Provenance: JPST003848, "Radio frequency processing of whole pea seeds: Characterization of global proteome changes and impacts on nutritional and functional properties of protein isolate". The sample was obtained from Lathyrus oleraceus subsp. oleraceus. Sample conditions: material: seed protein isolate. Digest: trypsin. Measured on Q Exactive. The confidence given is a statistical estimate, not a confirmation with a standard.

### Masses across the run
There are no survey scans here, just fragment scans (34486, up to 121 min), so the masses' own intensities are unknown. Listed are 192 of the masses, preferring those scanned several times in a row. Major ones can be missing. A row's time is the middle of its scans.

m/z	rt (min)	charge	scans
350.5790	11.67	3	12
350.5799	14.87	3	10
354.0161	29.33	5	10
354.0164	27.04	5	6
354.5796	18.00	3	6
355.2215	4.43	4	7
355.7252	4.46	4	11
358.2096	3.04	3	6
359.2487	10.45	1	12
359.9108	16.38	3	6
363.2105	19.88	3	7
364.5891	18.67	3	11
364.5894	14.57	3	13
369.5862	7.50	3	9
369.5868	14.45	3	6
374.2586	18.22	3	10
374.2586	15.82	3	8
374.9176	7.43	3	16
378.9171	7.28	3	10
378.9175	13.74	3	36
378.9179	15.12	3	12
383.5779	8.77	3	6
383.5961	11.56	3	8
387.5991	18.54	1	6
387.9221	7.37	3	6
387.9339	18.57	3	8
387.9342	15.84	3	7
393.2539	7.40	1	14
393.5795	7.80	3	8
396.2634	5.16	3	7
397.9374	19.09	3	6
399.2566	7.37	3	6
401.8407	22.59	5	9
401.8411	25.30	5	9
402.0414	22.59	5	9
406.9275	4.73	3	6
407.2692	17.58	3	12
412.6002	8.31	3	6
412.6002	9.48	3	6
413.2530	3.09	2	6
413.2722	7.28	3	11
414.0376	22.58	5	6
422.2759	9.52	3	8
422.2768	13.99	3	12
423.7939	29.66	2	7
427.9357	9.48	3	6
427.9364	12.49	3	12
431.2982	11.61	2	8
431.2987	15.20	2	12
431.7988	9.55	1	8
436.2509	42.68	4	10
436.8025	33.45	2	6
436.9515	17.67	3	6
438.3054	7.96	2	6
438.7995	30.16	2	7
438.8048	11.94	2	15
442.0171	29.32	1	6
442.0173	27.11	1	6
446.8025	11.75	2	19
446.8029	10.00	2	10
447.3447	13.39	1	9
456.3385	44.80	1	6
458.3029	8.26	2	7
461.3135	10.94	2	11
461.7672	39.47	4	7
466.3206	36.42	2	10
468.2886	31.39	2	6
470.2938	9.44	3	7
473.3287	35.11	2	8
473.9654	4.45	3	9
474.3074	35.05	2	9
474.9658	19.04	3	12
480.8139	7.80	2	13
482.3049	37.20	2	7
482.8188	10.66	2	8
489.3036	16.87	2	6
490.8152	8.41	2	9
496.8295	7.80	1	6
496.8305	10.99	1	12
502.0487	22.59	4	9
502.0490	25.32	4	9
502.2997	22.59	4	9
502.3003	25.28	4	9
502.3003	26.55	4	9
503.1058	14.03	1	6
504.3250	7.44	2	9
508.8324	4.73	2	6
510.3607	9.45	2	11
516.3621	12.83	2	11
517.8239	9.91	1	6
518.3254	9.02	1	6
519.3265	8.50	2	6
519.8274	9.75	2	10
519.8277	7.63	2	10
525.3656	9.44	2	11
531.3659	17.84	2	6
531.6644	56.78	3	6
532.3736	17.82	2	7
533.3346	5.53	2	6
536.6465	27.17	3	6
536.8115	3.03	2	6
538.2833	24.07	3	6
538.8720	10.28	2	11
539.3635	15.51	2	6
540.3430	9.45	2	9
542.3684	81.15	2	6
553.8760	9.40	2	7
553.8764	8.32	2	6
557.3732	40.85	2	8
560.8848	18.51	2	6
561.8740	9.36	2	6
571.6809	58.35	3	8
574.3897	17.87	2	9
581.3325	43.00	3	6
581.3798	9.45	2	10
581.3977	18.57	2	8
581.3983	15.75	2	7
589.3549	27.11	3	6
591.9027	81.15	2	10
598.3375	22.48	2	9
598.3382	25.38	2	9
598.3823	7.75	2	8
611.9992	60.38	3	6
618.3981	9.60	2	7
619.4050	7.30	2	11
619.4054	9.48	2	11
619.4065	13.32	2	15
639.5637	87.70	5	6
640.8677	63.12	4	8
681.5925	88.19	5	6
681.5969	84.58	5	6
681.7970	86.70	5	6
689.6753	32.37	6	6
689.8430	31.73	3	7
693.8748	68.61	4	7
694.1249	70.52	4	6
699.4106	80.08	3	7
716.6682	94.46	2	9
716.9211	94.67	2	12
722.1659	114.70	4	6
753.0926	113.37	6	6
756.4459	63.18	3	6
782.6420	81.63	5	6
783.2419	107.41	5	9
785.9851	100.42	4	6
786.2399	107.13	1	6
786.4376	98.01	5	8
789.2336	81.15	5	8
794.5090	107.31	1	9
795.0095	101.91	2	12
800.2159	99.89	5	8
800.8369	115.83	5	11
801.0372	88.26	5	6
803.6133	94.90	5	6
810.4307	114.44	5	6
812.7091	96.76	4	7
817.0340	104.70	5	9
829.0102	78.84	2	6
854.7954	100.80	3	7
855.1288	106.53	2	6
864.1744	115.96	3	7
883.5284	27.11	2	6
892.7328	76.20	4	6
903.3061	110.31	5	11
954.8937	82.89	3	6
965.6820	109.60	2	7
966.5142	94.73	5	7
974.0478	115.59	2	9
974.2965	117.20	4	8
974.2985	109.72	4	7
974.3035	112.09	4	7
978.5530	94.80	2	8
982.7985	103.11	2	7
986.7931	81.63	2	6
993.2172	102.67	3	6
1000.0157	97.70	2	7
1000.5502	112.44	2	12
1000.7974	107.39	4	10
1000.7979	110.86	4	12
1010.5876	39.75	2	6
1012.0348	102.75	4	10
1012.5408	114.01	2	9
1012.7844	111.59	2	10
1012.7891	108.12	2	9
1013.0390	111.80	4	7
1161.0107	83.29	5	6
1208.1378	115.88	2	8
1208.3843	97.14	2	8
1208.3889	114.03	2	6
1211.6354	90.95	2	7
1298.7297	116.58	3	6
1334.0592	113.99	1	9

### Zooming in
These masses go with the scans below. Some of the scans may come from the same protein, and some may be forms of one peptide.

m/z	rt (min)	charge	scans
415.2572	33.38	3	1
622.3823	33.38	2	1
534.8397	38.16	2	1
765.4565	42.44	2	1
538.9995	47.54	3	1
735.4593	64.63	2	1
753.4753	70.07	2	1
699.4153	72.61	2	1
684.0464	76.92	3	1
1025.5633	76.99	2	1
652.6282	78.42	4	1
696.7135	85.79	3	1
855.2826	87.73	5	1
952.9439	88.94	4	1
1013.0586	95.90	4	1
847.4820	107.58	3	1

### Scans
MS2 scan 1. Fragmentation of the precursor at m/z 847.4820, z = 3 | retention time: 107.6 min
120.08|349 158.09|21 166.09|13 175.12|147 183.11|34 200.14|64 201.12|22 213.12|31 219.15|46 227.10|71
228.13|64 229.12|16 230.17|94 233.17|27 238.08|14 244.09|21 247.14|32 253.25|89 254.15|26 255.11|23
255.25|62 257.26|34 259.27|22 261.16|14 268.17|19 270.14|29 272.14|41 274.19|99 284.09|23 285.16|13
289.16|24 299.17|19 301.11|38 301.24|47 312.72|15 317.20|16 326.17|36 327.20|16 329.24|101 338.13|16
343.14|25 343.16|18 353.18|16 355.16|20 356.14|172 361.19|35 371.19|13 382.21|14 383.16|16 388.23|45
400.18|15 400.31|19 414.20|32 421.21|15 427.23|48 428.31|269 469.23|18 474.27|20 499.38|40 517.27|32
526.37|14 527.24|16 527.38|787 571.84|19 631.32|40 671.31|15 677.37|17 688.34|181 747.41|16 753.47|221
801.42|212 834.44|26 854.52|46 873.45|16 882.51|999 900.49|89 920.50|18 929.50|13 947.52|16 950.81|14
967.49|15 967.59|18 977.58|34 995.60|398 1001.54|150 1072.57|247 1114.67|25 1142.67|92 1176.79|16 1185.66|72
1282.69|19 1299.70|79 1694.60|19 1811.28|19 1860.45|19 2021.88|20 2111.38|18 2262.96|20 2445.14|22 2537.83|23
Assigned peaks: 120.08 is immonium F | 158.09 is y1-NH3 | 175.12 is y1 | 183.11 is internal TV-H2O | 200.14 is internal NI-CO | 201.12 is internal TV | 219.15 is internal FV-CO | 227.10 is internal PE | 228.13 is internal NI | 229.12 is internal EV | 230.17 is cleaved tag | 233.17 is internal LF-CO | 244.09 is internal NE | 247.14 is internal FV | 261.16 is internal LF | 272.14 is y2-NH3 | 285.16 is internal IGN | 289.16 is y2 | 299.17 is internal NIA | 301.11 is internal GNE | 301.24 is a1 | 326.17 is internal VPE | 327.20 is internal VNI | 329.24 is b1 | 338.13 is internal PEE-H2O | 343.16 is internal NEV | 356.14 is internal PEE | 361.19 is internal FVN | 388.23 is y3 | 400.18 is internal GNEV | 400.31 is a2 | 414.20 is internal IGNE | 428.31 is b2 | 469.23 is internal PEEL | 474.27 is internal LFVN | 499.38 is a3 | 517.27 is y4 | 527.38 is b3 | 631.32 is y5 | 671.31 is y6-NH3 | 688.34 is y6 | 753.47 is b5 | 801.42 is y7 | 854.52 is a6 | 882.51 is b6 | 900.49 is y8 | 977.58 is b7-H2O | 995.60 is b7 | 1001.54 is y9 | 1072.57 is y10 | 1114.67 is a8 | 1142.67 is b8 | 1185.66 is y11 | 1282.69 is y12-NH3 | 1299.70 is y12
Possible sequences: {"[+229.1629]-VVVPEELFVNIATVIGNEVNR": "very high"}
Source protein: Reticulon-like protein (KIW84_055382, A0A9D4WVM1)

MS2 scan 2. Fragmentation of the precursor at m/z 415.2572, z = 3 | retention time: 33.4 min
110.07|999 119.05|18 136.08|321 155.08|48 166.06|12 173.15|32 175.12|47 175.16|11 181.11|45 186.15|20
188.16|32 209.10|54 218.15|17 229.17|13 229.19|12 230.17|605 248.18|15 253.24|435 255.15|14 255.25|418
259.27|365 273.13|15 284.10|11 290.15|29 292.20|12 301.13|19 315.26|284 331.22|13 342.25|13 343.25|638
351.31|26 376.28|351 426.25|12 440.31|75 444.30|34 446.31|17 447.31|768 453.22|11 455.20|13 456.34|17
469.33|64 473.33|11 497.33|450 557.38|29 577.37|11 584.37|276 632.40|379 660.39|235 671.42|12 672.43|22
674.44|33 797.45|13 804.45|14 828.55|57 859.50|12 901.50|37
Assigned peaks: 110.07 is immonium H | 136.08 is immonium Y | 155.08 is internal PG | 181.11 is internal HA-CO | 209.10 is internal HA | 230.17 is cleaved tag | 273.13 is internal YH-CO | 301.13 is internal YH | 315.26 is a1 | 343.25 is b1 | 376.28 is y1 | 440.31 is b2 | 447.31 is y2 | 455.20 is internal PGYH | 469.33 is a3 | 497.33 is b3 | 584.37 is y3 | 632.40 is a4 | 660.39 is b4 | 797.45 is b5 | 804.45 is y5 | 901.50 is y6
Possible sequences: {"[+229.1629]-LPGYHAK[+229.1629]": "very high"}
Source protein: Dehydrin (KIW84_050139, A0A9D5AE83)

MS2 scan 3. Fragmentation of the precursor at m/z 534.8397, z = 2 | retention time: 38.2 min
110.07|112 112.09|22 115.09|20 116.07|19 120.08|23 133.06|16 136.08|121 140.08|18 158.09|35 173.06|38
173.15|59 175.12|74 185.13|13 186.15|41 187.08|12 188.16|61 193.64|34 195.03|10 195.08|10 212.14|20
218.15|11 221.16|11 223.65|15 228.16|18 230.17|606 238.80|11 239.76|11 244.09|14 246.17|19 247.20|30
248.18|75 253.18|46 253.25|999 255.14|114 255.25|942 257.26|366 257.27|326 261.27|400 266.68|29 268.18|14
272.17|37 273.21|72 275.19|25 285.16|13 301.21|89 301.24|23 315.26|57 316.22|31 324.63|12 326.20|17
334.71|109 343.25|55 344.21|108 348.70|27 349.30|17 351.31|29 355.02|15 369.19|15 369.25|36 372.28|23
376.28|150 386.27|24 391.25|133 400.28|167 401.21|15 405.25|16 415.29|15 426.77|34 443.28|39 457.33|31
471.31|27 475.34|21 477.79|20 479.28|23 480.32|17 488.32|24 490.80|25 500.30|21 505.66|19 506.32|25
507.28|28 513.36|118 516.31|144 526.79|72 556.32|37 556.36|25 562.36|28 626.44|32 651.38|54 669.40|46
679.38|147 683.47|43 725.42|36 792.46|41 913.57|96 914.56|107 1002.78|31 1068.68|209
Assigned peaks: 112.09 is immonium R-NH3 | 158.09 is y1-NH3 | 175.12 is y1 | 230.17 is cleaved tag | 255.14 is y2-NH3 | 272.17 is y2 | 273.21 is a1 | 301.21 is b1 | 369.19 is y3-NH3 | 372.28 is a2 | 400.28 is b2 | 513.36 is b3 | 556.32 is y5 | 626.44 is b4 | 669.40 is y6 | 683.47 is b5 | 1068.68 is precursor
Possible sequences: {"[+229.1629]-AVIIGNPR": "high"}
Source protein: phenylalanine--tRNA ligase (KIW84_041513, A0A9D4X9V9)

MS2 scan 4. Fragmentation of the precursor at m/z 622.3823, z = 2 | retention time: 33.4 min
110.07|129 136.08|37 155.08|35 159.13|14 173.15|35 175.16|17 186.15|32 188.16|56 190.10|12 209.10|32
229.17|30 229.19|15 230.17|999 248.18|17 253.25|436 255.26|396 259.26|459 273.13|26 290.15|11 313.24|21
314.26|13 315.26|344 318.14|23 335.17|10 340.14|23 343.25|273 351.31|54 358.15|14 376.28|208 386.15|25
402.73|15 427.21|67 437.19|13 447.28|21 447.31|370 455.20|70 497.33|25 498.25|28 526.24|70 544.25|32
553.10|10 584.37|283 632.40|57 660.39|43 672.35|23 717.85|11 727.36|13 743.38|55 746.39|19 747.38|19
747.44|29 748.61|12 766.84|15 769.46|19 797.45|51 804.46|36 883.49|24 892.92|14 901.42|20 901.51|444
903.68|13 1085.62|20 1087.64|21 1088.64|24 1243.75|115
The same neutral mass as scan 2, at another charge and at about the same time. Recurring here: that scan's b3, b4, b5, y1, y2, y3, y5 and y6.
Assigned peaks: 110.07 is immonium H | 136.08 is immonium Y | 230.17 is cleaved tag | 315.26 is a1 | 318.14 is internal PGY | 343.25 is b1 | 358.15 is internal GYH | 376.28 is y1 | 402.73 is y5²⁺ | 447.31 is y2 | 455.20 is internal PGYH | 497.33 is b3 | 526.24 is internal PGYHA | 584.37 is y3 | 632.40 is a4 | 660.39 is b4 | 747.44 is y4 | 769.46 is a5 | 797.45 is b5 | 804.46 is y5 | 901.51 is y6 | 1243.75 is precursor
Possible sequences: {"[+229.1629]-LPGYHAK[+229.1629]": "very high"}
Source protein: Dehydrin (KIW84_050139, A0A9D5AE83)

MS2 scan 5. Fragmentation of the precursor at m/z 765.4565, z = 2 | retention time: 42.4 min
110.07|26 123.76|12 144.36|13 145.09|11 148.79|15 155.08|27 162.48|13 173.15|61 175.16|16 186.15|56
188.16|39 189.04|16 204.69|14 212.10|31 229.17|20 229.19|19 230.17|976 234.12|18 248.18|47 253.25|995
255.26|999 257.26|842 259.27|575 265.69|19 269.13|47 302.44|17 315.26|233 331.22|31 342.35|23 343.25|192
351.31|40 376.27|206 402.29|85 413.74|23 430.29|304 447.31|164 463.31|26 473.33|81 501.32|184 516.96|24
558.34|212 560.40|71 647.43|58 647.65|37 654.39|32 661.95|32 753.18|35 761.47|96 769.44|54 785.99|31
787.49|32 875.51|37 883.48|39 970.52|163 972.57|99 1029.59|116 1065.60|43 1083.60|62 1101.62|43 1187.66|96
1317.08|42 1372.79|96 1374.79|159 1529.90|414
Assigned peaks: 230.17 is cleaved tag | 269.13 is internal GPN | 315.26 is a1 | 343.25 is b1 | 376.27 is y1 | 402.29 is a2 | 430.29 is b2 | 447.31 is y2 | 473.33 is a3 | 501.32 is b3 | 558.34 is b4 | 560.40 is y3 | 647.43 is y4 | 761.47 is y6 | 769.44 is b6 | 875.51 is y7 | 883.48 is b8 | 970.52 is b9 | 972.57 is y8 | 1029.59 is y9 | 1083.60 is b10 | 1187.66 is y11 | 1529.90 is precursor
Possible sequences: {"[+229.1629]-LSAGPNGGSIAK[+229.1629]": "very high"}
Source protein: Disease resistance response protein Pi176 (P13239) (or a close relative)

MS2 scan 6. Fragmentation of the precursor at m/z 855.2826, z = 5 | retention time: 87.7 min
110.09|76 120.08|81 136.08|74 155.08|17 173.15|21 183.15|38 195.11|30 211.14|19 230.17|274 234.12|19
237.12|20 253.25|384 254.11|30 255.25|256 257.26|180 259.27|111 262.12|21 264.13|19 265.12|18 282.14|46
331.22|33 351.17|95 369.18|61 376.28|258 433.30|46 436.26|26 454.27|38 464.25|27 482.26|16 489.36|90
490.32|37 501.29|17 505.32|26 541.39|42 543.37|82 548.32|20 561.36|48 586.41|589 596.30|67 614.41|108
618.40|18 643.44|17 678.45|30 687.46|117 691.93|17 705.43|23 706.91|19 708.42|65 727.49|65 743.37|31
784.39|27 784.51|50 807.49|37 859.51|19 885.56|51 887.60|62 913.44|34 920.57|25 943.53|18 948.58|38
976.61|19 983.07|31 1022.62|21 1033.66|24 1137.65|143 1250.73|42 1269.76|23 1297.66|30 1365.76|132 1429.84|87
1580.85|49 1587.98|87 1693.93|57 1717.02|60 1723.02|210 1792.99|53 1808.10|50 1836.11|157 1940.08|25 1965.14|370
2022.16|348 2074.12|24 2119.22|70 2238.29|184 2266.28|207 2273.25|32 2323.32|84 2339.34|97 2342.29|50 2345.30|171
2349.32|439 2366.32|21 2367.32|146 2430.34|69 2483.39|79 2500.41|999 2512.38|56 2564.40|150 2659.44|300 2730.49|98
Assigned peaks: 120.08 is immonium F | 136.08 is immonium Y | 155.08 is internal GP | 183.15 is internal LP-CO | 195.11 is internal PP | 211.14 is internal LP | 230.17 is cleaved tag | 234.12 is internal NF-CO | 237.12 is internal TY-CO | 262.12 is internal NF | 264.13 is internal PPS-H2O | 265.12 is internal TY | 282.14 is internal PPS | 331.22 is b1 | 369.18 is internal PPSS | 376.28 is y1 | 482.26 is internal PPSSI | 489.36 is y2 | 543.37 is b3 | 586.41 is y3 | 596.30 is internal PPSSIN | 614.41 is b4 | 687.46 is y4 | 706.91 is y11-NH3²⁺ | 727.49 is b5 | 784.51 is b6 | 885.56 is b7 | 948.58 is y6 | 983.07 is b14²⁺ | 1022.62 is b8 | 1137.65 is b9 | 1250.73 is b10 | 1365.76 is b11 | 1429.84 is y11 | 1723.02 is b12 | 1808.10 is a13 | 1836.11 is b13 | 1965.14 is b14 | 2022.16 is b15 | 2119.22 is b16 | 2238.29 is a17 | 2266.28 is b17 | 2339.34 is a18 | 2349.32 is b18-H2O | 2367.32 is b18 | 2512.38 is b19-H2O | 2659.44 is b20 | 2730.49 is b21
Possible sequences: {"[+229.1629]-TLVAIGTHDLDK[+229.1629]LEGPFTYEALPPSSINFTPLK[+229.1629]": "very high"}
Source protein: phenylalanine--tRNA ligase (KIW84_041513, A0A9D4X9V9)

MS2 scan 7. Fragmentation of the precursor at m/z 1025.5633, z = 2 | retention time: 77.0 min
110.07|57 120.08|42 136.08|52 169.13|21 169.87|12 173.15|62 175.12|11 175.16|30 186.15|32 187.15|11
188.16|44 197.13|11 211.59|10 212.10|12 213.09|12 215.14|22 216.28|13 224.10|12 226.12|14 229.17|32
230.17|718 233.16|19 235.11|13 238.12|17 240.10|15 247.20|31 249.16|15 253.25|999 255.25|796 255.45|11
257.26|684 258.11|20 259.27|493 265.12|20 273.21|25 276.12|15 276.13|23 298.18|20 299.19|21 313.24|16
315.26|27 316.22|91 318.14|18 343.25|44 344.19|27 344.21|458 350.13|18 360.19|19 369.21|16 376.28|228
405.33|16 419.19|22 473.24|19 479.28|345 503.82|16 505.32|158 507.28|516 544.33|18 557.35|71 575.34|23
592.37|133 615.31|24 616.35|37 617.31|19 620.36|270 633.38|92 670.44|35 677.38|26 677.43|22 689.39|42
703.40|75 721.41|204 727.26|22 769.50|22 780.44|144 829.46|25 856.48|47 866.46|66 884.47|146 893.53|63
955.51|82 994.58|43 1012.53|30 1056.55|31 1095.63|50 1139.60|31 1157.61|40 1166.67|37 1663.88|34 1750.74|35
Assigned peaks: 120.08 is immonium F | 136.08 is immonium Y | 187.15 is internal IT-CO | 197.13 is internal IT-H2O | 215.14 is internal IT | 230.17 is cleaved tag | 235.11 is internal YA | 240.10 is internal QE-H2O | 258.11 is internal QE | 265.12 is internal TY | 276.13 is internal FQ | 316.22 is a1 | 344.21 is b1 | 376.28 is y1 | 479.28 is a2 | 505.32 is y2 | 507.28 is b2 | 592.37 is a3 | 616.35 is y3-NH3 | 620.36 is b3 | 633.38 is y3 | 703.40 is b4-H2O | 721.41 is b4 | 780.44 is y4 | 856.48 is a5 | 866.46 is b5-H2O | 884.47 is b5 | 893.53 is y5 | 955.51 is b6 | 994.58 is y6 | 1056.55 is b7 | 1095.63 is y7 | 1139.60 is b8-H2O | 1157.61 is b8 | 1166.67 is y8
Possible sequences: {"[+229.1629]-NYITYATTLFQEK[+229.1629]": "very high"}
Source protein: DNA/RNA-binding protein Alba-like domain-containing protein (KIW84_052054, A0A9D5AGX4)

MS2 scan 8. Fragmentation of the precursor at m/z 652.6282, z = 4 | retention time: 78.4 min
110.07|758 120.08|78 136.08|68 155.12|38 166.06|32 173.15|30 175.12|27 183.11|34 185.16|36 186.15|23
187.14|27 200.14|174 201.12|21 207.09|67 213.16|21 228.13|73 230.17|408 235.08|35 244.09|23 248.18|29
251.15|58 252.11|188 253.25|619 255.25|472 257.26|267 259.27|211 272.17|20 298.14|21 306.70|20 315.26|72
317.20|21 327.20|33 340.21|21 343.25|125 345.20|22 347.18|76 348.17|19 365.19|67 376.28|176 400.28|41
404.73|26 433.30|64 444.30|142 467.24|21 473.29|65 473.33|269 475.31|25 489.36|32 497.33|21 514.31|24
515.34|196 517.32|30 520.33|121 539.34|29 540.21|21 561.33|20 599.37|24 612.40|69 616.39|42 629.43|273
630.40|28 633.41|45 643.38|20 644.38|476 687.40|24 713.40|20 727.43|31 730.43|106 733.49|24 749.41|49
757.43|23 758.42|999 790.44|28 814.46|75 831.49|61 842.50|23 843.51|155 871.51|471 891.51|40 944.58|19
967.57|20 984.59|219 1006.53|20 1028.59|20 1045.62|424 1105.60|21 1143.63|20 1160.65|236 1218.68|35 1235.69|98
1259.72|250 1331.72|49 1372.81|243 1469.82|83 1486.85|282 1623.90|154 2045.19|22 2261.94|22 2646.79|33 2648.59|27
Assigned peaks: 110.07 is immonium H | 183.11 is internal LS-H2O | 185.16 is internal LV-CO | 200.14 is internal NL-CO | 201.12 is internal LS | 213.16 is internal LV | 228.13 is internal NL | 230.17 is cleaved tag | 244.09 is internal EN | 251.15 is internal LH | 252.11 is internal HN | 306.70 is y3-NH3²⁺ | 315.26 is a1 | 327.20 is internal NLV | 343.25 is b1 | 365.19 is internal LHN | 376.28 is y1 | 444.30 is b2 | 473.33 is y2 | 497.33 is b3-H2O | 514.31 is y7-H2O²⁺ | 515.34 is b3 | 561.33 is b8²⁺ | 612.40 is y3-NH3 | 616.39 is a4 | 629.43 is y3 | 644.38 is b4 | 727.43 is y4-NH3 | 730.43 is a5 | 758.42 is b5 | 814.46 is y5-NH3 | 831.49 is y5 | 843.51 is a6 | 871.51 is b6 | 944.58 is y6 | 967.57 is b7-NH3 | 984.59 is b7 | 1028.59 is y7-NH3 | 1045.62 is y7 | 1143.63 is y8-NH3 | 1160.65 is y8 | 1218.68 is b9-NH3 | 1235.69 is b9 | 1259.72 is y9 | 1372.81 is y10 | 1469.82 is y11-NH3 | 1486.85 is y11 | 1623.90 is y12
Possible sequences: {"[+229.1629]-ITAENLLHNLVDTLSDRPK[+229.1629]": "very high"}
Source protein: Reticulon-like protein (KIW84_055382, A0A9D4WVM1)

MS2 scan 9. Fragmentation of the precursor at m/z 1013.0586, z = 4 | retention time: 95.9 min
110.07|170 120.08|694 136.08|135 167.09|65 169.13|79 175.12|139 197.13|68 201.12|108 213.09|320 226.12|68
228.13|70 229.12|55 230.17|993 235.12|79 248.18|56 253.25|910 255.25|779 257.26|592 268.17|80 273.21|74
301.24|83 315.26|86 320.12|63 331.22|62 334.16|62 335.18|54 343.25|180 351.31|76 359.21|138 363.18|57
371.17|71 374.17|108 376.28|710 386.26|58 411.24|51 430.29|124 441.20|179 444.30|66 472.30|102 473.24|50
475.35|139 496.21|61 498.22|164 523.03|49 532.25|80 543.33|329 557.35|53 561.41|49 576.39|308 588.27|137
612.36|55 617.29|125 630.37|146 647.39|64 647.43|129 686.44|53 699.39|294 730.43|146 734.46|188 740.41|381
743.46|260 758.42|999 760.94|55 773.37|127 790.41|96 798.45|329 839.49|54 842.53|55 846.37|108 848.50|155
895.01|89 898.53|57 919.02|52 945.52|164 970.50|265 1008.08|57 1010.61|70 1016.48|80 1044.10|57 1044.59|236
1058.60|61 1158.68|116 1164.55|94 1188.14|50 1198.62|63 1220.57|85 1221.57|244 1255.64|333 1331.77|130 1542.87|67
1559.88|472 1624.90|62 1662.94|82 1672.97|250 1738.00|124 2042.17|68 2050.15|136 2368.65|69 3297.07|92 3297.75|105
Assigned peaks: no assignments
Possible sequences: none found
A peptide near this m/z would explain some peaks: [+229.1629]-LSPGDVFVIPAGHPVAINASSDLNLIGFGINAENNER [z=4] - 175.12 is y1 | 430.29 is b2 | 532.25 is y4 | 699.39 is b5 | 798.45 is b6 | 846.37 is y7 | 945.52 is b7 | 1016.48 is y9 | 1044.59 is b8 | 1220.57 is y11

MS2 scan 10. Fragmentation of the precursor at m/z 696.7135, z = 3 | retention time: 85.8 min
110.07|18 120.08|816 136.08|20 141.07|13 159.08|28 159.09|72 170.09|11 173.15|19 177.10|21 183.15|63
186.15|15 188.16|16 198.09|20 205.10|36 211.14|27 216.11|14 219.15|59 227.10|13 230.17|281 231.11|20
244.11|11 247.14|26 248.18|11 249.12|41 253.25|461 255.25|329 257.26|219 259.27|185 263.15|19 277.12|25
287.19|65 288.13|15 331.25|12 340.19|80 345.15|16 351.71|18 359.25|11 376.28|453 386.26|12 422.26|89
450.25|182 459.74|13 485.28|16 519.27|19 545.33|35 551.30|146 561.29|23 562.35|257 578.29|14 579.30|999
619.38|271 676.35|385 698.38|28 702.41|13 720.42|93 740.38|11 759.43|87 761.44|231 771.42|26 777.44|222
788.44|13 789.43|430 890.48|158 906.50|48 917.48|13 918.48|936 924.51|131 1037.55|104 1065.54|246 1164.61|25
Assigned peaks: 120.08 is immonium F | 136.08 is immonium Y | 141.07 is internal GT-H2O | 159.08 is internal GT | 159.09 is immonium W | 177.10 is internal FG-CO | 183.15 is internal PI-CO | 205.10 is internal FG | 211.14 is internal PI | 216.11 is internal GW-CO | 219.15 is internal FV-CO | 227.10 is internal EP | 230.17 is cleaved tag | 244.11 is internal GW | 247.14 is internal FV | 249.12 is internal EF-CO | 277.12 is internal EF | 287.19 is b1 | 340.19 is internal EPI | 345.15 is internal TGW | 351.71 is y4-H2O²⁺ | 359.25 is y1-NH3 | 376.28 is y1 | 422.26 is a2 | 450.25 is b2 | 545.33 is y2-NH3 | 551.30 is a3 | 561.29 is b3-H2O | 562.35 is y2 | 579.30 is b3 | 619.38 is y3 | 676.35 is b4 | 698.38 is y10-NH3²⁺ | 702.41 is y4-H2O | 720.42 is y4 | 759.43 is y5-H2O | 761.44 is a5 | 771.42 is b5-H2O | 777.44 is y5 | 789.43 is b5 | 890.48 is a6 | 906.50 is y6-H2O | 918.48 is b6 | 924.51 is y6 | 1037.55 is a7 | 1065.54 is b7 | 1164.61 is b8
Possible sequences: {"[+229.1629]-GYEPIEFVFGTGWK[+229.1629]": "very high"}
Source protein: CXXC motif containing zinc binding protein (KIW84_060542, A0A9D4VZY3)

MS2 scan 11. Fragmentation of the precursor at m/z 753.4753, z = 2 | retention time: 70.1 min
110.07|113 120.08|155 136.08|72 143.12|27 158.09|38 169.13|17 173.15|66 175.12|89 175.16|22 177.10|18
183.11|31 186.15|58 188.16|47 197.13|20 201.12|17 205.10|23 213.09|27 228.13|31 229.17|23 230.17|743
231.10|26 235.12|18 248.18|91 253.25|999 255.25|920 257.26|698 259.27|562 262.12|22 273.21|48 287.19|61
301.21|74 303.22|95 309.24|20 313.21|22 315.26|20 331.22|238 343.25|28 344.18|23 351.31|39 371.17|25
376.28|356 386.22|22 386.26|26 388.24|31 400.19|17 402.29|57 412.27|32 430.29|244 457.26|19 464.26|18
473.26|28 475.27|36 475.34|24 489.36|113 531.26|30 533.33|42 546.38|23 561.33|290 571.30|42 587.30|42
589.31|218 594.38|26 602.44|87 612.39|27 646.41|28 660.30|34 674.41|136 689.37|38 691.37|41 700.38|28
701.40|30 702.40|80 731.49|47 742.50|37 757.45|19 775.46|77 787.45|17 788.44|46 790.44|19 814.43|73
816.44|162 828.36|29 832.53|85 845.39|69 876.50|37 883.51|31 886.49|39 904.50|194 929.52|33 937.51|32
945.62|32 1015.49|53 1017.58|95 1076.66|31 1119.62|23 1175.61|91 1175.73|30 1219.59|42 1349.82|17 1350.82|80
Assigned peaks: 230.17 is cleaved tag | 303.22 is a1 | 331.22 is b1 | 344.18 is internal ITE | 376.28 is y1 | 402.29 is a2 | 412.27 is b2-H2O | 430.29 is b2 | 457.26 is internal ITEL | 489.36 is y2 | 533.33 is a3 | 561.33 is b3 | 602.44 is y3 | 646.41 is a4 | 674.41 is b4 | 731.49 is y4 | 757.45 is b5-H2O | 775.46 is b5 | 832.53 is y5 | 876.50 is a6 | 886.49 is b6-H2O | 904.50 is b6 | 945.62 is y6 | 1017.58 is b7 | 1076.66 is y7 | 1175.73 is y8
Possible sequences: {"[+229.1629]-TVMITELIK[+229.1629]": "very high"}
Source protein: DNA/RNA-binding protein Alba-like domain-containing protein (KIW84_052054, A0A9D5AGX4)
Probably mixed in: [+229.1629]-ASSNLNLLGFGINAENNQR [z=3] - 175.12 is y1 | 388.24 is b2 | 475.27 is b3 | 531.26 is y4 | 589.31 is b4 | 660.30 is y5 | 702.40 is b5 | 816.44 is b6 | 845.39 is y7 | 929.52 is b7 | 1015.49 is y9 | 1219.59 is y11

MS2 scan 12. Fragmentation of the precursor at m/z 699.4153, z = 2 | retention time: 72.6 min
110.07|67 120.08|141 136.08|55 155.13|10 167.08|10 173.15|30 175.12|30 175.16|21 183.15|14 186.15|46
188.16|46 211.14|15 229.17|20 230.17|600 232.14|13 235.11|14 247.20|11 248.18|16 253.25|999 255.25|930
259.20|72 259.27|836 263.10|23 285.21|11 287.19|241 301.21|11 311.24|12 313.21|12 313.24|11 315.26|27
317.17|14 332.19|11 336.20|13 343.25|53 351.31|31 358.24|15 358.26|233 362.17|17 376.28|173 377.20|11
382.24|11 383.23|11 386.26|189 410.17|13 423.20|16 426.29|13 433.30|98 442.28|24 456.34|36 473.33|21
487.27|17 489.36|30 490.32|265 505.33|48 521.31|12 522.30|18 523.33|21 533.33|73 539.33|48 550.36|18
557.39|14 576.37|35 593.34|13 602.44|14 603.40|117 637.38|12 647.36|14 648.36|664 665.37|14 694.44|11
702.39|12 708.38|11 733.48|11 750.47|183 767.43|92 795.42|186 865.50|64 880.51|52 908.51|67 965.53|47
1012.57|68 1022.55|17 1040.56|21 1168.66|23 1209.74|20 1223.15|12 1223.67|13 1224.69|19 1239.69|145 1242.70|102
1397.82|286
Assigned peaks: 120.08 is immonium F | 230.17 is cleaved tag | 259.20 is a1 | 287.19 is b1 | 358.26 is a2 | 362.17 is internal VFD | 376.28 is y1 | 386.26 is b2 | 410.17 is internal FDF | 433.30 is y2 | 490.32 is y3 | 505.33 is a3 | 533.33 is b3 | 603.40 is y4 | 648.36 is b4 | 750.47 is y5 | 767.43 is a5 | 795.42 is b5 | 865.50 is y6 | 880.51 is a6 | 908.51 is b6 | 965.53 is b7 | 1012.57 is y7 | 1022.55 is b8 | 1397.82 is precursor
Possible sequences: {"[+229.1629]-GVFDFLGGK[+229.1629]": "very high"}
Source protein: Dehydrin (KIW84_050139, A0A9D5AE83)

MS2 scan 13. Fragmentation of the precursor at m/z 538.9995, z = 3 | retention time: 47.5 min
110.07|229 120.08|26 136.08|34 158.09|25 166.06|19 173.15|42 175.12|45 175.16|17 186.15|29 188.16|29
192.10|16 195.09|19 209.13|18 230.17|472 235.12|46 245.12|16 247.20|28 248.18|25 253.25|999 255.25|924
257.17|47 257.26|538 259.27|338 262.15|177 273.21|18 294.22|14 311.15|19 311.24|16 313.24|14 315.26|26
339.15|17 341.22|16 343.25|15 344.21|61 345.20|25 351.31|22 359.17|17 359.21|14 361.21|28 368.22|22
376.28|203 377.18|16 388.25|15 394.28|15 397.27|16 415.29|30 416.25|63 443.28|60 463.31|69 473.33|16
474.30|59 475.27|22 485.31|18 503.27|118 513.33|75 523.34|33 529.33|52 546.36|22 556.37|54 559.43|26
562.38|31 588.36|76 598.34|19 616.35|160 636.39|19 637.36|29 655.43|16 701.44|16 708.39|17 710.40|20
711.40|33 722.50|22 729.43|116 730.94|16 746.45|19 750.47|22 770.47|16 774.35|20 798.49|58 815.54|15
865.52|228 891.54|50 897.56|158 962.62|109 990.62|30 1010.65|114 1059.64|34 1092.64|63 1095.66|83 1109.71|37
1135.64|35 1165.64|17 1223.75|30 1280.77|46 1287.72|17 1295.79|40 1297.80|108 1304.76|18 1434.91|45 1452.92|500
Assigned peaks: 120.08 is immonium F | 136.08 is immonium Y | 230.17 is cleaved tag | 294.22 is b1²⁺ | 376.28 is y1 | 523.34 is y2 | 559.43 is a1 | 722.50 is a2 | 750.47 is y4 | 865.52 is b3 | 1092.64 is b5
Possible sequences: {"[+229.1629]-K[+229.1629]YDLNFK[+229.1629]": "moderate"}
Source protein: phosphopyruvate hydratase (KIW84_010695, A0A9D4YKS0), if the peptide is right

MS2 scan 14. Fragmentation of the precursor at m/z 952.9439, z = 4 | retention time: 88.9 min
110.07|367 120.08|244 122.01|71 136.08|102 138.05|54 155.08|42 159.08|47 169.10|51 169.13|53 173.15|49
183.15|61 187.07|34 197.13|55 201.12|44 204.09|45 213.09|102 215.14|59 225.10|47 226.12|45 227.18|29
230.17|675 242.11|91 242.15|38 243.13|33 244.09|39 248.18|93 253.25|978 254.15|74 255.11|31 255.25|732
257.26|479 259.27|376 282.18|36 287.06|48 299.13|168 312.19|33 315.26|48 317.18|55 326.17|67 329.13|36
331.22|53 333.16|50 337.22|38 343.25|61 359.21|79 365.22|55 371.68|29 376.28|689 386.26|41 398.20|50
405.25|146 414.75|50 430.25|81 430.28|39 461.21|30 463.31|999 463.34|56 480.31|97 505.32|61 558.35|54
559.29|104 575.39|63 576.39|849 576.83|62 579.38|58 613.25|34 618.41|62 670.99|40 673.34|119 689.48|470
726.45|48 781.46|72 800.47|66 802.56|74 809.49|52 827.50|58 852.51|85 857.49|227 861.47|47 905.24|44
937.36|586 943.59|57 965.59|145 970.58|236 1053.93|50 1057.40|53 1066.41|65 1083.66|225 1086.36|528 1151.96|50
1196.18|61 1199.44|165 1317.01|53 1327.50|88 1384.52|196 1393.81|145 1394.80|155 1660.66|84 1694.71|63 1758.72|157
Assigned peaks: 110.07 is immonium H | 120.08 is immonium F | 159.08 is internal GT | 197.13 is internal TL-H2O | 201.12 is internal SL | 215.14 is internal TL | 225.10 is internal HS | 227.18 is internal LL | 230.17 is cleaved tag | 242.15 is internal LQ | 244.09 is internal EN | 287.06 is internal C[+45.9877]H | 331.22 is a1 | 333.16 is internal QGF | 359.21 is b1 | 376.28 is y1 | 430.25 is b2 | 461.21 is internal QGFQ | 463.31 is y2 | 559.29 is b3 | 576.39 is y3 | 673.34 is b4 | 689.48 is y4 | 802.56 is y5 | 937.36 is b6 | 1057.40 is b16-H2O²⁺ | 1066.41 is b16²⁺ | 1086.36 is b7 | 1199.44 is b8 | 1327.50 is b9 | 1384.52 is b10 | 1758.72 is b13
Possible sequences: {"[+229.1629]-EAENC[+45.9877]DC[+45.9877]LQGFQVC[+45.9877]HSLGGGTGSGMGTLLISK[+229.1629]": "high"}
Source protein: Tubulin beta-1 chain (TUBB1, P29500) (or a close relative)

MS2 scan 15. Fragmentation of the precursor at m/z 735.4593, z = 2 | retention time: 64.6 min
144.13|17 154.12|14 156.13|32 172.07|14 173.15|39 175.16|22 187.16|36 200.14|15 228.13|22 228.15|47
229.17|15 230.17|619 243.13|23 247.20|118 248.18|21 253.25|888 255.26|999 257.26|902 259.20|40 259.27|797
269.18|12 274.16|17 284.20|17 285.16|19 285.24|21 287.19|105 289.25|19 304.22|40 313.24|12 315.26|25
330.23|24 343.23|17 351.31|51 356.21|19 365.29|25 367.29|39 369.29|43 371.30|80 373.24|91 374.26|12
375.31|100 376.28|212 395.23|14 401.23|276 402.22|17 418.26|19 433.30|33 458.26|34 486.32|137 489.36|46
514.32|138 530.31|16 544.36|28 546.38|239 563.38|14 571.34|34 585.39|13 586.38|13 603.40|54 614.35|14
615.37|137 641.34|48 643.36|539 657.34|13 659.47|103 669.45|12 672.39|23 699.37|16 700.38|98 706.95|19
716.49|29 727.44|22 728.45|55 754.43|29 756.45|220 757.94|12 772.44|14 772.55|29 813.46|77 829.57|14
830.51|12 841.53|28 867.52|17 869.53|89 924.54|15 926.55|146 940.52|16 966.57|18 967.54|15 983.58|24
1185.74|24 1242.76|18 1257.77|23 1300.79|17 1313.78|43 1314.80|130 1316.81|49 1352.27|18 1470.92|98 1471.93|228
Assigned peaks: 230.17 is cleaved tag | 376.28 is y1 | 544.36 is y3 | 571.34 is b3 | 672.39 is a4 | 700.38 is b4 | 813.46 is b5 | 926.55 is b6
Possible sequences: {"[+229.1629]-NINEILAPK[+229.1629]": "high"}
Source protein: phosphopyruvate hydratase (KIW84_010695, A0A9D4YKS0)

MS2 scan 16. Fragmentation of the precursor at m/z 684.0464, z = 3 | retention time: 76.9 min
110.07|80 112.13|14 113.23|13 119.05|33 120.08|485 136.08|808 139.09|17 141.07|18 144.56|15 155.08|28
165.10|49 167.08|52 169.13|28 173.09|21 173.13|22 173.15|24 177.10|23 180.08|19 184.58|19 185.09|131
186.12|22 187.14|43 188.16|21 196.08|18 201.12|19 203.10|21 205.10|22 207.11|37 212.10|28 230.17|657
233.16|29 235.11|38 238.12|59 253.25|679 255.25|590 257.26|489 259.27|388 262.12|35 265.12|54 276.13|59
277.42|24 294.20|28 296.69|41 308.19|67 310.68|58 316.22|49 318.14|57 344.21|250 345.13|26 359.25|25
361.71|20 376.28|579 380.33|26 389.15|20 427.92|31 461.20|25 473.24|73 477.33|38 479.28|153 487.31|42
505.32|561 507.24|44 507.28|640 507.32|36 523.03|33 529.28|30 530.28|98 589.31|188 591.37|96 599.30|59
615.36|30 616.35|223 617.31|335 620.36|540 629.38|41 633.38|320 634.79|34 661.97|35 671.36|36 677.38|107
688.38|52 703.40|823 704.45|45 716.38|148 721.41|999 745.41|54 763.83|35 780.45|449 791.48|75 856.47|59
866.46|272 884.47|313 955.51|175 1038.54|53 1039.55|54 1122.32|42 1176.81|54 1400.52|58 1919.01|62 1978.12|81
The same neutral mass as scan 7, in a different charge state and at about the same time. Recurring here: scan 7's b3, b4, b5, b6, y1, y2, y3 and y4.
Assigned peaks: 120.08 is immonium F | 136.08 is immonium Y | 155.08 is internal AT-H2O | 173.09 is internal AT | 185.09 is internal TT-H2O | 203.10 is internal TT | 207.11 is internal YA-CO | 230.17 is cleaved tag | 235.11 is internal YA | 265.12 is internal TY | 276.13 is internal FQ | 308.19 is y3-H2O²⁺ | 316.22 is a1 | 344.21 is b1 | 359.25 is y1-NH3 | 376.28 is y1 | 479.28 is a2 | 487.31 is y2-H2O | 505.32 is y2 | 507.28 is b2 | 615.36 is y3-H2O | 616.35 is y3-NH3 | 620.36 is b3 | 633.38 is y3 | 703.40 is b4-H2O | 721.41 is b4 | 780.45 is y4 | 856.47 is a5 | 866.46 is b5-H2O | 884.47 is b5 | 955.51 is b6 | 1038.54 is b7-H2O
Possible sequences: {"[+229.1629]-NYITYATTLFQEK[+229.1629]": "very high"}
Source protein: DNA/RNA-binding protein Alba-like domain-containing protein (KIW84_052054, A0A9D5AGX4)

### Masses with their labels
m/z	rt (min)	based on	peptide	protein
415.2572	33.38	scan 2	[+229.1629]-LPGYHAK[+229.1629]	Dehydrin (A0A9D5AE83)
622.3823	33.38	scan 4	[+229.1629]-LPGYHAK[+229.1629]	Dehydrin (A0A9D5AE83)
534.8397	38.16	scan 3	[+229.1629]-AVIIGNPR	phenylalanine--tRNA ligase (A0A9D4X9V9)
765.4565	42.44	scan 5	[+229.1629]-LSAGPNGGSIAK[+229.1629]	Disease resistance response protein Pi176 (P13239) (or a close relative)
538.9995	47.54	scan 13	[+229.1629]-K[+229.1629]YDLNFK[+229.1629] (uncertain)	phosphopyruvate hydratase (A0A9D4YKS0), if the peptide is right
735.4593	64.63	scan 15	[+229.1629]-NINEILAPK[+229.1629]	phosphopyruvate hydratase (A0A9D4YKS0)
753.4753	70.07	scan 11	[+229.1629]-TVMITELIK[+229.1629]	DNA/RNA-binding protein Alba-like domain-containing protein (A0A9D5AGX4)
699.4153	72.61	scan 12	[+229.1629]-GVFDFLGGK[+229.1629]	Dehydrin (A0A9D5AE83)
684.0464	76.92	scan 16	[+229.1629]-NYITYATTLFQEK[+229.1629]	DNA/RNA-binding protein Alba-like domain-containing protein (A0A9D5AGX4)
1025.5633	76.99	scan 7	[+229.1629]-NYITYATTLFQEK[+229.1629]	DNA/RNA-binding protein Alba-like domain-containing protein (A0A9D5AGX4)
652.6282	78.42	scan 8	[+229.1629]-ITAENLLHNLVDTLSDRPK[+229.1629]	Reticulon-like protein (A0A9D4WVM1)
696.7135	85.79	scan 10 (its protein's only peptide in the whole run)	[+229.1629]-GYEPIEFVFGTGWK[+229.1629]	CXXC motif containing zinc binding protein (A0A9D4VZY3) (rests on one peptide)
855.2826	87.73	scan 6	[+229.1629]-TLVAIGTHDLDK[+229.1629]LEGPFTYEALPPSSINFTPLK[+229.1629]	phenylalanine--tRNA ligase (A0A9D4X9V9)
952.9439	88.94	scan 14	[+229.1629]-EAENC[+45.9877]DC[+45.9877]LQGFQVC[+45.9877]HSLGGGTGSGMGTLLISK[+229.1629]	TUBB1 (or a close relative)
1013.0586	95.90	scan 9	unlabelled	-
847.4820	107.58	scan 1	[+229.1629]-VVVPEELFVNIATVIGNEVNR	Reticulon-like protein (A0A9D4WVM1)

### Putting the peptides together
- Scans 1 and 8: 2 peptides of Reticulon-like protein (KIW84_055382, A0A9D4WVM1). These scans cover residues 5-23 and 127-147 of its 241 residues.
- Scans 2, 4 and 12: 2 peptides of Dehydrin (KIW84_050139, A0A9D5AE83). These scans cover residues 26-34 and 192-198 of its 216 residues.
- Scans 3 and 6: 2 peptides of phenylalanine--tRNA ligase (KIW84_041513, A0A9D4X9V9). These scans cover residues 157-189 and 448-455 of its 647 residues.
- Scans 7, 11 and 16: 2 peptides of DNA/RNA-binding protein Alba-like domain-containing protein (KIW84_052054, A0A9D5AGX4). These scans cover residues 31-43 and 60-68 of its 247 residues.